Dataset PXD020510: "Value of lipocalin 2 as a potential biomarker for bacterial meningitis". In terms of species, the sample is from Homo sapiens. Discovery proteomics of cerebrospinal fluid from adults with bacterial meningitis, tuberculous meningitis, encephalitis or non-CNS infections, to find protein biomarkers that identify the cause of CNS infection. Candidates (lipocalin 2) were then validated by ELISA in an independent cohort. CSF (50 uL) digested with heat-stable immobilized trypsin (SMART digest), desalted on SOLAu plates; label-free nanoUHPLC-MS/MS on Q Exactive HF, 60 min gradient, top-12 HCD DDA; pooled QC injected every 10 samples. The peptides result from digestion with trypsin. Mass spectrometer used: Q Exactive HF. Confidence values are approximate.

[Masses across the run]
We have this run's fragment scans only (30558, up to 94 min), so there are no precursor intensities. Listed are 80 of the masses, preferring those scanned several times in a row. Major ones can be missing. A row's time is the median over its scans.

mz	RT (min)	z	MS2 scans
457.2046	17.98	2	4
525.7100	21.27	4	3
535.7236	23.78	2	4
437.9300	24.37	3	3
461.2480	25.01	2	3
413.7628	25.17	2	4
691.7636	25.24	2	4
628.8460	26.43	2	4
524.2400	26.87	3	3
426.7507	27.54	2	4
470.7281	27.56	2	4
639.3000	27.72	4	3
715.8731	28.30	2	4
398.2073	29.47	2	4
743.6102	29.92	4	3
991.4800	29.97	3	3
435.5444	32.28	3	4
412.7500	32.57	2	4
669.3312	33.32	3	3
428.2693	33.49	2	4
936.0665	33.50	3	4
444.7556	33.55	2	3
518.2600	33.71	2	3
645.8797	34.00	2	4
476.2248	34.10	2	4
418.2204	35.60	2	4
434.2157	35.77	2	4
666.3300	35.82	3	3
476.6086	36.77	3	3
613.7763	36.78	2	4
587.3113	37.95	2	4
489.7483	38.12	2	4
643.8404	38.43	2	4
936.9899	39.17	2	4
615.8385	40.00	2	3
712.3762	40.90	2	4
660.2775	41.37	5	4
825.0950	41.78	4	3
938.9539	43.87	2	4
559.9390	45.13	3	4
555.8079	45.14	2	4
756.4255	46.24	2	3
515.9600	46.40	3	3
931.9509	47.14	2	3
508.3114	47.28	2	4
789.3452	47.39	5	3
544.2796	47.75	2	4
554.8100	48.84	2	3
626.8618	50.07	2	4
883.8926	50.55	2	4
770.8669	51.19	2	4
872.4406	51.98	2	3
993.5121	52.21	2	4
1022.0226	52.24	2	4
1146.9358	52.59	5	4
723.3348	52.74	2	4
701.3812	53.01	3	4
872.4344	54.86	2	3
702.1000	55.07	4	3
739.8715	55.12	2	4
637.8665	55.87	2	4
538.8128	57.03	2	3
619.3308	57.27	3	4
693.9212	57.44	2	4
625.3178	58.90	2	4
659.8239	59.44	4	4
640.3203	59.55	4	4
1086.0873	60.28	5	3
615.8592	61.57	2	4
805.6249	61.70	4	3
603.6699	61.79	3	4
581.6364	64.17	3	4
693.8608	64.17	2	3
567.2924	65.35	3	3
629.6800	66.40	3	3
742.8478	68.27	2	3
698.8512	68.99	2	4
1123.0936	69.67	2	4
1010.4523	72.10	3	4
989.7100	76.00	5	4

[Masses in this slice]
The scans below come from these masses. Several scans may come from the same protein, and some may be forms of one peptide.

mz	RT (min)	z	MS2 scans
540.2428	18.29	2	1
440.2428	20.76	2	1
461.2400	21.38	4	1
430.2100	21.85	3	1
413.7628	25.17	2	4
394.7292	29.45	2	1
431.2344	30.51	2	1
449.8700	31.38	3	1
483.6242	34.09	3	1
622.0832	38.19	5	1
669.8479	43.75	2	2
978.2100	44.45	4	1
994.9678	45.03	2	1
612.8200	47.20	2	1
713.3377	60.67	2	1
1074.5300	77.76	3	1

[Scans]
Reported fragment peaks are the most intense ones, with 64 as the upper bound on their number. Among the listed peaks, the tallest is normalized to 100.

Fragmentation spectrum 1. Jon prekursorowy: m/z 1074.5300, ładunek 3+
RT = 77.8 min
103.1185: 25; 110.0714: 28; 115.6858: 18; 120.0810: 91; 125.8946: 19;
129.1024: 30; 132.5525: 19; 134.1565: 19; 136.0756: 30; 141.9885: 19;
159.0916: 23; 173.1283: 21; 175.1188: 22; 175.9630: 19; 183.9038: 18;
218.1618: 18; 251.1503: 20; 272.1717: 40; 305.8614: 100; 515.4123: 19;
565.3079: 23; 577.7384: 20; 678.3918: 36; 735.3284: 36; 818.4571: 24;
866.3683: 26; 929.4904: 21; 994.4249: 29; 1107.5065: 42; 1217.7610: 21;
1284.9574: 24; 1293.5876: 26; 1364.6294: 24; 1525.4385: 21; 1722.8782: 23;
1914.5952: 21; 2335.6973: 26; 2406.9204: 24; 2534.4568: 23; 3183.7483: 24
Peak labels: F immonium = 120.0810; y9 = 1107.5065; y6 = 735.3284; b6 = 678.3918; Y immonium = 136.0756; y8 = 994.4249; H immonium = 110.0714; y7 = 866.3683; y10 = 1293.5876; y11 = 1364.6294; b8-H2O = 818.4571; b5 = 565.3079; W immonium = 159.0916; y1 = 175.1188; b2 = 251.1503
Shortlist:
1) LHNSLIASILDPYSNAFAWLQMETSNER at M+1 75%
2) LHNSLIASILDPYSN(+0.98)AFAWLQMETSNER 15%
A deamidated peptide is hard to tell from a heavier isotope of the unmodified one.

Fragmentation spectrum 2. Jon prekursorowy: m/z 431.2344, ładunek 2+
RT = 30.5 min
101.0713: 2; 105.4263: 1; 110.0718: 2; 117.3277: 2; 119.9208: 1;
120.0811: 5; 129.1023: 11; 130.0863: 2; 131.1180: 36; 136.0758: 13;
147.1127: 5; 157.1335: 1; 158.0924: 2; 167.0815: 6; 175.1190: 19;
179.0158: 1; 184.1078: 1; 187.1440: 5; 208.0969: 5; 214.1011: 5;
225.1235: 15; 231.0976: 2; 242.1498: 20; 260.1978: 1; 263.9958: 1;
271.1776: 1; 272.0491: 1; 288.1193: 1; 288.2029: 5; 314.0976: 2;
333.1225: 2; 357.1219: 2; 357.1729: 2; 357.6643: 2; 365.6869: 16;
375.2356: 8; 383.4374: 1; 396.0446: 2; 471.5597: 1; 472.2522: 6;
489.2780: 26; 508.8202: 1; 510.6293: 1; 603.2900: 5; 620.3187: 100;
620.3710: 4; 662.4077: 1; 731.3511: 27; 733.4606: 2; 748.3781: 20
Peak labels: y5 = 620.3187; y6-NH3 = 731.3511; y4 = 489.2780; b2 = 242.1498; y6 = 748.3781; y1 = 175.1190; y6-H2O++ = 365.6869; b2-NH3 = 225.1235; y3 = 375.2356; y4-NH3 = 472.2522; y5-NH3 = 603.2900; y2 = 288.2029; internal MNS = 333.1225; y1-NH3 = 158.0924; Q immonium = 101.0713; y2-NH3 = 271.1776
Shortlist:
1) LQMNSLR 99%

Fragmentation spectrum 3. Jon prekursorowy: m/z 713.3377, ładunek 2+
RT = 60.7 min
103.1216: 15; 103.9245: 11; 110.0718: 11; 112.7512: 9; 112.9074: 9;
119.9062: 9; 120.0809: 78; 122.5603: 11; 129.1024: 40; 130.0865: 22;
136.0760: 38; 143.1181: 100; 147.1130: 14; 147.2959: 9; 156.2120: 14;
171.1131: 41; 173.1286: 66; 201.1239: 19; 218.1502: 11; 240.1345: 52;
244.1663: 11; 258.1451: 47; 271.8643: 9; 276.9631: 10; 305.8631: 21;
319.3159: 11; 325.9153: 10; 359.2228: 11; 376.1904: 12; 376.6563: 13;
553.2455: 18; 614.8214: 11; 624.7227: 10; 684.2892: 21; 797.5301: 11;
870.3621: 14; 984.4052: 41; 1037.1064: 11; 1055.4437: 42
Peak labels: a2 = 143.1181; b3-H2O = 240.1345; b3 = 258.1451; y8 = 1055.4437; b2 = 171.1131; y7 = 984.4052; y1-H2O = 129.1024; y1-NH3 = 130.0865; y5 = 684.2892; y2-NH3 = 201.1239; y4 = 553.2455; y1 = 147.1130; y6 = 870.3621; y2 = 218.1502
Shortlist:
1) GISLANWMC[+119.0041]LAK 40%

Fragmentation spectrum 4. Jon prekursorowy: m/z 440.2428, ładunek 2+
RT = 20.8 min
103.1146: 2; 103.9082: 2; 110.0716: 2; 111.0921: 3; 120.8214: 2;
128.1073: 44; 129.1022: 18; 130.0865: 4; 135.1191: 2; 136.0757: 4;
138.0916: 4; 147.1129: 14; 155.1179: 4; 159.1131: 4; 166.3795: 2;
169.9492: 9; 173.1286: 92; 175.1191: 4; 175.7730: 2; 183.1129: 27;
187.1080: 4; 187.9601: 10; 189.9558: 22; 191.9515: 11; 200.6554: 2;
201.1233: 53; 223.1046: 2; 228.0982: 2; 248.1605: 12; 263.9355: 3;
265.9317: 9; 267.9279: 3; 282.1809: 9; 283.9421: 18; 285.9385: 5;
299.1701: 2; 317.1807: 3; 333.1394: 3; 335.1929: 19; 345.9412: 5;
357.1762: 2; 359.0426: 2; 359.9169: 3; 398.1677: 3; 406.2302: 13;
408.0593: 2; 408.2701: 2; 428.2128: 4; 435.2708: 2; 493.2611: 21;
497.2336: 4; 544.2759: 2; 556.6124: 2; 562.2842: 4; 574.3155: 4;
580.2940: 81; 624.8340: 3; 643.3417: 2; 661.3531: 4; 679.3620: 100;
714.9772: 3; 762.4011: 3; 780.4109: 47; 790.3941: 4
Peak labels: y7 = 679.3620; a2 = 173.1286; y6 = 580.2940; b2 = 201.1233; y8 = 780.4109; b2-H2O = 183.1129; y5 = 493.2611; y3 = 335.1929; y1-H2O = 129.1022; y1 = 147.1129; y4 = 406.2302; y2 = 248.1605; b3-H2O = 282.1809; y6-H2O = 562.2842; y1-NH3 = 130.0865; y7-H2O = 661.3531; internal VS = 187.1080; internal VS-CO = 159.1131; internal SSAS = 333.1394; y8-H2O = 762.4011; y3-H2O = 317.1807
Shortlist:
1) VTVSSASTK 99%

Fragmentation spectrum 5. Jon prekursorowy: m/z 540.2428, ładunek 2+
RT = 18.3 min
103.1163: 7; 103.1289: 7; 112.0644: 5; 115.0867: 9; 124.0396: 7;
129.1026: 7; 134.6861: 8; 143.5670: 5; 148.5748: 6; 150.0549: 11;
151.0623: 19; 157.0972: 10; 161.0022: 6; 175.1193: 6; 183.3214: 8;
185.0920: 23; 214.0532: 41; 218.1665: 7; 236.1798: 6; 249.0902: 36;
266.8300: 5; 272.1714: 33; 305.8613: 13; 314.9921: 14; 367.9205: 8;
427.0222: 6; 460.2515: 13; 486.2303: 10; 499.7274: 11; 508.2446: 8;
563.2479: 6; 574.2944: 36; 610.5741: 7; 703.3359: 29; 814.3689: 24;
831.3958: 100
Peak labels: y7 = 831.3958; y5 = 574.2944; b2 = 249.0902; y2 = 272.1714; y6 = 703.3359; y7-NH3 = 814.3689; b2-CH4SO = 185.0920; y4 = 460.2515; p-CH4SO++ = 508.2446; y1 = 175.1193
Shortlist:
1) TM(+15.99)QENSTPR 99%

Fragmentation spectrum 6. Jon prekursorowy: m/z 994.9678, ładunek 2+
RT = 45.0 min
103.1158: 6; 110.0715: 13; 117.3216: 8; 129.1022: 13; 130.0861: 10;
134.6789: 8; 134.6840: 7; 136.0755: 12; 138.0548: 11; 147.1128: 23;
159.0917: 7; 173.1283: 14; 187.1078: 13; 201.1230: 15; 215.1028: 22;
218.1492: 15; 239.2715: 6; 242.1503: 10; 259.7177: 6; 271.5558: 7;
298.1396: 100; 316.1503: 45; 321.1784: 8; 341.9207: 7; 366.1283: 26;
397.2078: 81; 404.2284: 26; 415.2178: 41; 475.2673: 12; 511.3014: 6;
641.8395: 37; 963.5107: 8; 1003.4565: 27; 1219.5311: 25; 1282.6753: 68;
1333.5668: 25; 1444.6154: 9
Peak labels: b3-H2O = 298.1396; b4-H2O = 397.2078; b3 = 316.1503; b4 = 415.2178; y9 = 1003.4565; y3 = 404.2284; y12 = 1333.5668; y11 = 1219.5311; y1 = 147.1128; b2 = 215.1028; y2 = 218.1492; y2-NH3 = 201.1230; a2 = 187.1078; y1-H2O = 129.1022; y4 = 475.2673; internal LQ = 242.1503; y1-NH3 = 130.0861; y13-NH3 = 1444.6154; W immonium = 159.0917
Shortlist:
1) DVTVLQNTDGNNNEAWAK 99%

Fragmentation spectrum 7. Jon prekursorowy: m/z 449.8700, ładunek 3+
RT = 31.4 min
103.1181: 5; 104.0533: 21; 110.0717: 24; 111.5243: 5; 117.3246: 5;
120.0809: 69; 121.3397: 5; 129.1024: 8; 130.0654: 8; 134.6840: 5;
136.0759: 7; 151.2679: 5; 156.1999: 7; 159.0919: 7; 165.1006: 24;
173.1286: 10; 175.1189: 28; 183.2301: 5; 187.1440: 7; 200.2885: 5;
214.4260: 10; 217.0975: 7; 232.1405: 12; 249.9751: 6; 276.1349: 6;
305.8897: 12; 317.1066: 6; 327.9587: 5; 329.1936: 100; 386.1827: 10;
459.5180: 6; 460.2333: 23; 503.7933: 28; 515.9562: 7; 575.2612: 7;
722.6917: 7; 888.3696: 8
Peak labels: y3 = 329.1936; F immonium = 120.0809; y1 = 175.1189; H immonium = 110.0717; y3++ = 165.1006; y4 = 460.2333; M immonium = 104.0533; y2 = 232.1405; b3 = 386.1827; b7 = 888.3696; W immonium = 159.0919; y5 = 575.2612
Shortlist:
1) FTHWNSDMPGR 99%

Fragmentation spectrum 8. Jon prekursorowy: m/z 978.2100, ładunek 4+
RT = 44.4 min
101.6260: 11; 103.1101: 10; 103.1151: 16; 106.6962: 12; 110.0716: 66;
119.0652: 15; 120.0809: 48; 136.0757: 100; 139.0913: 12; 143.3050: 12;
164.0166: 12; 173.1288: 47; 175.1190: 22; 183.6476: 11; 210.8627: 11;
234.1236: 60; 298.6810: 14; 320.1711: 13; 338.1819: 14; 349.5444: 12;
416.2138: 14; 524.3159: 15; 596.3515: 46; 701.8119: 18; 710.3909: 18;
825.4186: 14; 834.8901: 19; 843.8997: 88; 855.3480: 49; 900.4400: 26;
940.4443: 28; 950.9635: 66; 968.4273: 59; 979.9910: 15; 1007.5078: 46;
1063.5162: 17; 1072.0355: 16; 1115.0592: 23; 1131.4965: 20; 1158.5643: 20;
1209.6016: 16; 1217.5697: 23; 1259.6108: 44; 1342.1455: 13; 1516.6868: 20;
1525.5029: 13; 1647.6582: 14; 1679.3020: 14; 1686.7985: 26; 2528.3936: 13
Peak labels: Y immonium = 136.0757; y16++ = 843.8997; H immonium = 110.0716; y18++ = 950.9635; a2 = 234.1236; F immonium = 120.0809; y19++ = 1007.5078; y24++ = 1259.6108; y17++ = 900.4400; y16 = 1686.7985; y21++ = 1115.0592; y22++ = 1158.5643; y16-H2O++ = 834.8901; internal SSQL = 416.2138; y9+++ = 320.1711
Shortlist:
1) NFPPSQDASGDLYTTSSQLTLP[+15.9949]ATQCPDGKSVTCHVK 10%
2) NFPPSQDASGDLYTTSSQLTLPATQCP[+15.9949]DGKSVTCHVK 10%
3) NFPPSQDASGDLYTTSSQLTLPATQCPDGKSVTCH[+15.9949]VK 5%
The fragments leave the site open.

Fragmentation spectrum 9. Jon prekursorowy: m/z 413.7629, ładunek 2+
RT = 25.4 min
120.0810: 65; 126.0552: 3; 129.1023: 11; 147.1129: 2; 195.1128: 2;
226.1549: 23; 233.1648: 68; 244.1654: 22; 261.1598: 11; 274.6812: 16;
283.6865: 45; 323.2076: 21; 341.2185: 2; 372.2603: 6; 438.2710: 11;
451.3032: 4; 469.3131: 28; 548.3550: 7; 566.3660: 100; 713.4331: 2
Peak labels: y5 = 566.3660; a2 = 233.1648; F immonium = 120.0810; y5++ = 283.6865; y4 = 469.3131; y2-H2O = 226.1549; y2 = 244.1654; internal PPK = 323.2076; y1-H2O = 129.1023; b2 = 261.1598; y3 = 372.2603; y4-H2O = 451.3032; internal PP = 195.1128; y1 = 147.1129; y6 = 713.4331
Shortlist:
1) LFPPKPK 90%
2) IFPPKPK 10%
I/L variants: identical fragment masses.

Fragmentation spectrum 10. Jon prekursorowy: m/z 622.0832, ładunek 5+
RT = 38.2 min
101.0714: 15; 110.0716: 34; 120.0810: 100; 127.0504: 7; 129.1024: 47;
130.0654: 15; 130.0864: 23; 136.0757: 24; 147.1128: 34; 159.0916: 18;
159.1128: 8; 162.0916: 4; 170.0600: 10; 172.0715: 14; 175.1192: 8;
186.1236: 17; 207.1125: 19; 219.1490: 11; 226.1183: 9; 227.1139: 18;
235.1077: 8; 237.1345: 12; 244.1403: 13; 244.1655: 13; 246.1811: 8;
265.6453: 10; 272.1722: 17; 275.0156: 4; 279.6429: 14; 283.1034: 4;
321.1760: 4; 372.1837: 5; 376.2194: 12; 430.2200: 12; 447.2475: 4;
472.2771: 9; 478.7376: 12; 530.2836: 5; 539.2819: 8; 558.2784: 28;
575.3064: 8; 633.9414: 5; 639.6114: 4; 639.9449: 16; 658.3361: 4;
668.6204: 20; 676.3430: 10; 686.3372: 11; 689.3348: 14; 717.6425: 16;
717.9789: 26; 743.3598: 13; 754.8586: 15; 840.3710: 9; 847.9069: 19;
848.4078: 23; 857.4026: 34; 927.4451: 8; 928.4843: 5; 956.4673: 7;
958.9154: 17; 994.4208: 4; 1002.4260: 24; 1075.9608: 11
Peak labels: F immonium = 120.0810; y1-H2O = 129.1024; H immonium = 110.0716; y1 = 147.1128; b7 = 857.4026; b4 = 558.2784; y17+++ M+1 = 717.9789; y16++ = 1002.4260; Y immonium = 136.0757; y1-NH3 = 130.0864; y14++ M+1 = 848.4078; y16+++ = 668.6204; y14++ = 847.9069; internal FS-CO = 207.1125; b2-NH3 = 227.1139; W immonium = 159.0916; y15++ = 958.9154; y17+++ = 717.6425; y12++ = 754.8586; Q immonium = 101.0714; y11++ = 689.3348; b4++ = 279.6429; internal GN = 172.0715; b2 = 244.1403; b6 = 743.3598; b3 = 430.2200; b8++ = 478.7376; y3 = 376.2194; y17++ = 1075.9608; b5 = 686.3372; y5 = 676.3430; y5+++ = 226.1183; b7-NH3 = 840.3710; internal FS = 235.1077; y4 = 539.2819; y7 = 927.4451; b8 = 956.4673; a4 = 530.2836; b6++ = 372.1837; y5-H2O = 658.3361; y15+++ = 639.6114
Shortlist:
1) SRWQQGNVFSC[+119.0041]SVMHEALHNHYTQK 40%

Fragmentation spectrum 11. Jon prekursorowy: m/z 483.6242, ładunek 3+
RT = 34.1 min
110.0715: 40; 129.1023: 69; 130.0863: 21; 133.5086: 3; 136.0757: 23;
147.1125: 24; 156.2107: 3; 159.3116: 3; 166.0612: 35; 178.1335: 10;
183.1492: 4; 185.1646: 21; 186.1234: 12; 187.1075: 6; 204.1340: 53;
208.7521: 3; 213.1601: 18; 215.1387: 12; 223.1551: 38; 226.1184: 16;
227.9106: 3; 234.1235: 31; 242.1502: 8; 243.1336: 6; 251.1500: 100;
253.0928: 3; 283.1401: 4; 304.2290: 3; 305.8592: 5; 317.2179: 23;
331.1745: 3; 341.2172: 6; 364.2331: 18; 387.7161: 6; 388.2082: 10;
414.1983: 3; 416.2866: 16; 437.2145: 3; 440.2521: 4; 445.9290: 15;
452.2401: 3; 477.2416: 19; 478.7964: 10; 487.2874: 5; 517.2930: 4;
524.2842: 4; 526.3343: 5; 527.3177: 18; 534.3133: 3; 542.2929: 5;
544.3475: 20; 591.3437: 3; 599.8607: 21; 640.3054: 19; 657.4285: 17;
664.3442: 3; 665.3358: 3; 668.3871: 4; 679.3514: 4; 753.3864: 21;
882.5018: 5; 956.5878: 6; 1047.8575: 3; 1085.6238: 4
Peak labels: b2 = 251.1500; y1-H2O = 129.1023; y2 = 204.1340; H immonium = 110.0715; a2 = 223.1551; y1 = 147.1125; y3 = 317.2179; y1-NH3 = 130.0863; internal VL-CO = 185.1646; y11++ = 599.8607; y5 = 544.3475; y5-NH3 = 527.3177; b3 = 364.2331; internal VL = 213.1601; y6 = 657.4285; y4 = 416.2866; y12+++ = 445.9290; y2-H2O = 186.1234; internal LE-CO = 215.1387; y9++ = 478.7964; b7-NH3++ = 388.2082; internal LQ = 242.1502; b7-H2O++ = 387.7161; internal LE = 243.1336; internal LQV = 341.2172; y2-NH3 = 187.1075; y9 = 956.5878; y10 = 1085.6238; y12++ = 668.3871; b9++ = 517.2930; b6 = 664.3442; y11-NH3++ = 591.3437; y10-H2O++ = 534.3133; internal HLEG = 437.2145; internal LEGN = 414.1983
Shortlist:
1) LHLEGNKLQVLGK 99%

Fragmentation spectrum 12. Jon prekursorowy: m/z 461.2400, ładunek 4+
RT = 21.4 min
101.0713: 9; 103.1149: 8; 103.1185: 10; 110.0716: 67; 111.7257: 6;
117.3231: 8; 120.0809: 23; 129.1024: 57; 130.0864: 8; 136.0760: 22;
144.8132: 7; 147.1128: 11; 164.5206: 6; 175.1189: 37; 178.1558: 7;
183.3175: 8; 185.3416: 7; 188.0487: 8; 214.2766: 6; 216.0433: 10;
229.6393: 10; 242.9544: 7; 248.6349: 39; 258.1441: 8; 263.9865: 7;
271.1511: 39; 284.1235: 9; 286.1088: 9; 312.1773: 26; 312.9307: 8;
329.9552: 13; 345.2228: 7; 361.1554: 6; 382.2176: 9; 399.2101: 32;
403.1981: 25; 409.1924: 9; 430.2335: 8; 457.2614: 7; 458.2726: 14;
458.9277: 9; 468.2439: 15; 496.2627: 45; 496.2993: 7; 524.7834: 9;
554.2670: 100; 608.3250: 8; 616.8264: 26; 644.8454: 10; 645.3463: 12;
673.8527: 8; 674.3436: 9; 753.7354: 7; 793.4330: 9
Peak labels: b5 = 554.2670; H immonium = 110.0716; y4 = 496.2627; b2 = 271.1511; y4++ = 248.6349; y1 = 175.1189; y3 = 399.2101; y2 = 312.1773; b11++ = 616.8264; b8++ = 468.2439; y11++ M+1 = 645.3463; y11++ = 644.8454; b9++ = 524.7834; Q immonium = 101.0713; internal PAD = 284.1235; internal PQR = 382.2176; b12++ = 673.8527; y11+++ = 430.2335
Shortlist:
1) RNPADPQRIPSNPSHR 90%

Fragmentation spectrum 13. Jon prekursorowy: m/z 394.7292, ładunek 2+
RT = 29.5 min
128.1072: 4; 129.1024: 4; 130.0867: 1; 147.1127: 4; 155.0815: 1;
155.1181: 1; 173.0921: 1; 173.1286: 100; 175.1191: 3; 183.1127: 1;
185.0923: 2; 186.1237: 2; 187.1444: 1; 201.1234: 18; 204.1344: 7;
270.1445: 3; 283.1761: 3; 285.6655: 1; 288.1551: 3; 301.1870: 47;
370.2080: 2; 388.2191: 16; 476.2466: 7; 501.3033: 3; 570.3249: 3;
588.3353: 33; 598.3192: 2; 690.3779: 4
Peak labels: a2 = 173.1286; y3 = 301.1870; y6 = 588.3353; b2 = 201.1234; y4 = 388.2191; y2 = 204.1344; y1 = 147.1127; y1-H2O = 129.1024; y3-H2O = 283.1761; y5 = 501.3033; b3 = 288.1551; y6-H2O = 570.3249; b3-H2O = 270.1445; y4-H2O = 370.2080; y2-H2O = 186.1237; internal SP = 185.0923; y1-NH3 = 130.0867; b2-H2O = 183.1127; y6-H2O++ = 285.6655; internal PG = 155.0815
Shortlist:
1) SLSLSPGK 99%

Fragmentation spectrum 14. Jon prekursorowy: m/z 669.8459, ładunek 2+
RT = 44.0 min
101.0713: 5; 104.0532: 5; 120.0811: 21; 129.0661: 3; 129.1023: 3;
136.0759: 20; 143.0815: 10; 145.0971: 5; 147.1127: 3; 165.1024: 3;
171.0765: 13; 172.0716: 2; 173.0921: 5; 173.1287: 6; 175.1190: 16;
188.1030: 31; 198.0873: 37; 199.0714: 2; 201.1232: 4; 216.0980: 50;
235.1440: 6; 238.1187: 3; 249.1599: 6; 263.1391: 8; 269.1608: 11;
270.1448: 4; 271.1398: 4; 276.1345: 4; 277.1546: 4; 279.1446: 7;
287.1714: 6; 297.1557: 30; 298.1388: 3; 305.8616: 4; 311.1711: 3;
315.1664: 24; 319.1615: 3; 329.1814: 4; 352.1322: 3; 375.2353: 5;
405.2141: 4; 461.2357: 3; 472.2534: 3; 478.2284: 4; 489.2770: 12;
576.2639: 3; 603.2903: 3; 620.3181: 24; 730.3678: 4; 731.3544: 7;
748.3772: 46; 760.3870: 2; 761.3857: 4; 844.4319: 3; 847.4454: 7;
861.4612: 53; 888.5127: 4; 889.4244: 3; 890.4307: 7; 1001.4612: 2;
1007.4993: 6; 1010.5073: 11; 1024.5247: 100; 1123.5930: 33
Compared with scan 2, this peptide measures about 477.22 Da heavier. The peaks in common include scan 2's y1, y3, y4, y5 and y6.
Peak labels: y8 = 1024.5247; y7 = 861.4612; b2 = 216.0980; y6 = 748.3772; b2-H2O = 198.0873; y9 = 1123.5930; a2 = 188.1030; b3-H2O = 297.1557; y5 = 620.3181; b3 = 315.1664; Y immonium = 136.0759; y1 = 175.1190; y4 = 489.2770; internal VY = 263.1391; y6-NH3 = 731.3544; y8-NH3 = 1007.4993; internal YL-CO = 249.1599; internal VY-CO = 235.1440; internal TV-CO = 173.1287; a3 = 287.1714; Q immonium = 101.0713; y3 = 375.2353; M immonium = 104.0532; y6-H2O = 730.3678; internal YL = 277.1546; b4 = 478.2284; internal TV = 201.1232; internal YLQ = 405.2141; y7-NH3 = 844.4319; b3-NH3 = 298.1388; y5-NH3 = 603.2903; y4-NH3 = 472.2534; b2-NH3 = 199.0714
Shortlist:
1) NTVYLQMNSLR 99%
Probably mixed in: TAFQEALDAAGDK (2+), giving y1 = 147.1127; b2 = 173.0921; y3 = 319.1615; y5 = 461.2357; y6 = 576.2639; y8 = 760.3870; b7 = 761.3857; y9 = 889.4244

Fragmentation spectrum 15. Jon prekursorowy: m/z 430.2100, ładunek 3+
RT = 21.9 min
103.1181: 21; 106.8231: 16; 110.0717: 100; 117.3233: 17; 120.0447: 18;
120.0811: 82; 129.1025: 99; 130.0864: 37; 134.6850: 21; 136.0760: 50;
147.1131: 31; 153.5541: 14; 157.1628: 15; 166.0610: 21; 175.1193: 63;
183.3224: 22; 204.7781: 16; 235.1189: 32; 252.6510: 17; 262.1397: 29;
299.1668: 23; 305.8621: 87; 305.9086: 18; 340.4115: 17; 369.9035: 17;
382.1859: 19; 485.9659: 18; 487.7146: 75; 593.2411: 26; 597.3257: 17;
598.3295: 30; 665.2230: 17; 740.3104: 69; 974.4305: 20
Peak labels: H immonium = 110.0717; y1-H2O = 129.1025; F immonium = 120.0811; y8++ = 487.7146; y6 = 740.3104; y1-NH3 = 130.0864; y1 = 147.1131; y2 = 262.1397; y5 = 593.2411; y8 = 974.4305; internal PHF = 382.1859
Shortlist:
1) KSVPHFSDEDK 99%

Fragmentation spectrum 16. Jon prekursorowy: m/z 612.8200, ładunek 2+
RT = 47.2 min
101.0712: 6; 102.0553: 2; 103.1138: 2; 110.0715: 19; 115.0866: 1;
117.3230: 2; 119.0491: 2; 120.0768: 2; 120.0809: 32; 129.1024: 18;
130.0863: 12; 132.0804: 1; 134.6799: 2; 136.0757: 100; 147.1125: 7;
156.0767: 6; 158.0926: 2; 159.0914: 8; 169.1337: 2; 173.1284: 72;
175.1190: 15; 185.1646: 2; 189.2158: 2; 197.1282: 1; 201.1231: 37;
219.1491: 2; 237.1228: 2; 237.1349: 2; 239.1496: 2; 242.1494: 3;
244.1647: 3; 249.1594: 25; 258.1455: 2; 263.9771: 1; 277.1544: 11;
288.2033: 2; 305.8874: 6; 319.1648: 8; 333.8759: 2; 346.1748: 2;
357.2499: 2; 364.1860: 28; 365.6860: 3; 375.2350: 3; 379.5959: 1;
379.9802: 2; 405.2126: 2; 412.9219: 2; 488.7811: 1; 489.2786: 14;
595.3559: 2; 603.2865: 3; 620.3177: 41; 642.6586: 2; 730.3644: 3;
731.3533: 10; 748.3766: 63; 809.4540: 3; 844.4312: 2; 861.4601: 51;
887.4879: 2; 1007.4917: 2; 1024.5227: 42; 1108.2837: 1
Against scan 14, the neutral mass is about 114.05 Da lighter. Recurring here: that scan's y1, y3, y4, y5, y6, y7 and y8. Shifted by that mass: scan 14's b4 to 364.1860 (b3 here).
Peak labels: Y immonium = 136.0757; a2 = 173.1284; y6 = 748.3766; y7 = 861.4601; y8 = 1024.5227; y5 = 620.3177; b2 = 201.1231; b3 = 364.1860; internal YL-CO = 249.1594; y1 = 175.1190; y4 = 489.2786; internal YL = 277.1544; y6-NH3 = 731.3533; Q immonium = 101.0712; internal LQ = 242.1494; y6-H2O = 730.3644; y6-H2O++ = 365.6860; y5-NH3 = 603.2865; y3 = 375.2350; y8-NH3 = 1007.4917; y7-NH3 = 844.4312; b3-H2O = 346.1748; y1-NH3 = 158.0926; internal YLQ = 405.2126; y2 = 288.2033
Shortlist:
1) TVYLQMNSLR 99%

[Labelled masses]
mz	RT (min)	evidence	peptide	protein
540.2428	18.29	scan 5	TM(+15.99)QENSTPR	C1S
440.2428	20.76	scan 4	VTVSSASTK	Immunoglobulin gamma-1 heavy chain (P0DOX5)
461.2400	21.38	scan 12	RNPADPQRIPSNPSHR	EFEMP1
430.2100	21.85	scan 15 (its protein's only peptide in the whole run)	KSVPHFSDEDK	SCG5 (rests on one peptide)
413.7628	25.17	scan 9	LFPPKPK	Immunoglobulin gamma-1 heavy chain (P0DOX5) (or a close relative)
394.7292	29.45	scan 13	SLSLSPGK	Immunoglobulin gamma-1 heavy chain (P0DOX5)
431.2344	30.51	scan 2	LQMNSLR	Immunoglobulin alpha-2 heavy chain (P0DOX2) (or a close relative)
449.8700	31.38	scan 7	FTHWNSDMPGR	MRC1
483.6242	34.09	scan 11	LHLEGNKLQVLGK	LRG1
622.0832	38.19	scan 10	SRWQQGNVFSC[+119.0041]SVMHEALHNHYTQK (only a guess)	Immunoglobulin gamma-1 heavy chain (P0DOX5) (or a close relative), if the peptide is right
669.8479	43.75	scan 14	NTVYLQMNSLR	Immunoglobulin alpha-2 heavy chain (P0DOX2)
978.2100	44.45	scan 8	NFPPSQDASGDLYTTSSQLTLP[+15.9949]ATQCPDGKSVTCHVK (only a guess)	Immunoglobulin alpha-2 heavy chain (P0DOX2) (or a close relative), if the peptide is right
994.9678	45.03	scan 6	DVTVLQNTDGNNNEAWAK	LTF
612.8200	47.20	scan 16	TVYLQMNSLR	Immunoglobulin alpha-2 heavy chain (P0DOX2)
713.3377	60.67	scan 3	GISLANWMC[+119.0041]LAK (only a guess)	LYZ, if the peptide is right
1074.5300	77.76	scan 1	LHNSLIASILDPYSNAFAWLQMETSNER at M+1 (uncertain)	MRC1

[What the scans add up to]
- Scans 1 and 7: 2 peptides of Macrophage mannose receptor 1 (MRC1, P22897). These scans cover residues 586-596 and 1125-1152 of its 1456 residues.
- Scans 2, 14 and 16: 3 peptides of Immunoglobulin alpha-2 heavy chain (P0DOX2). These scans cover residues 76-86 of its 455 residues. 1 of the peptides could also come from a close relative. Scan 8 may belong here too.
- Scans 4, 9 and 13: 3 peptides of Immunoglobulin gamma-1 heavy chain (P0DOX5). These scans cover residues 115-123, 244-250 and 442-449 of its 449 residues. 1 of the peptides could also come from a close relative. Scan 10 may belong here too.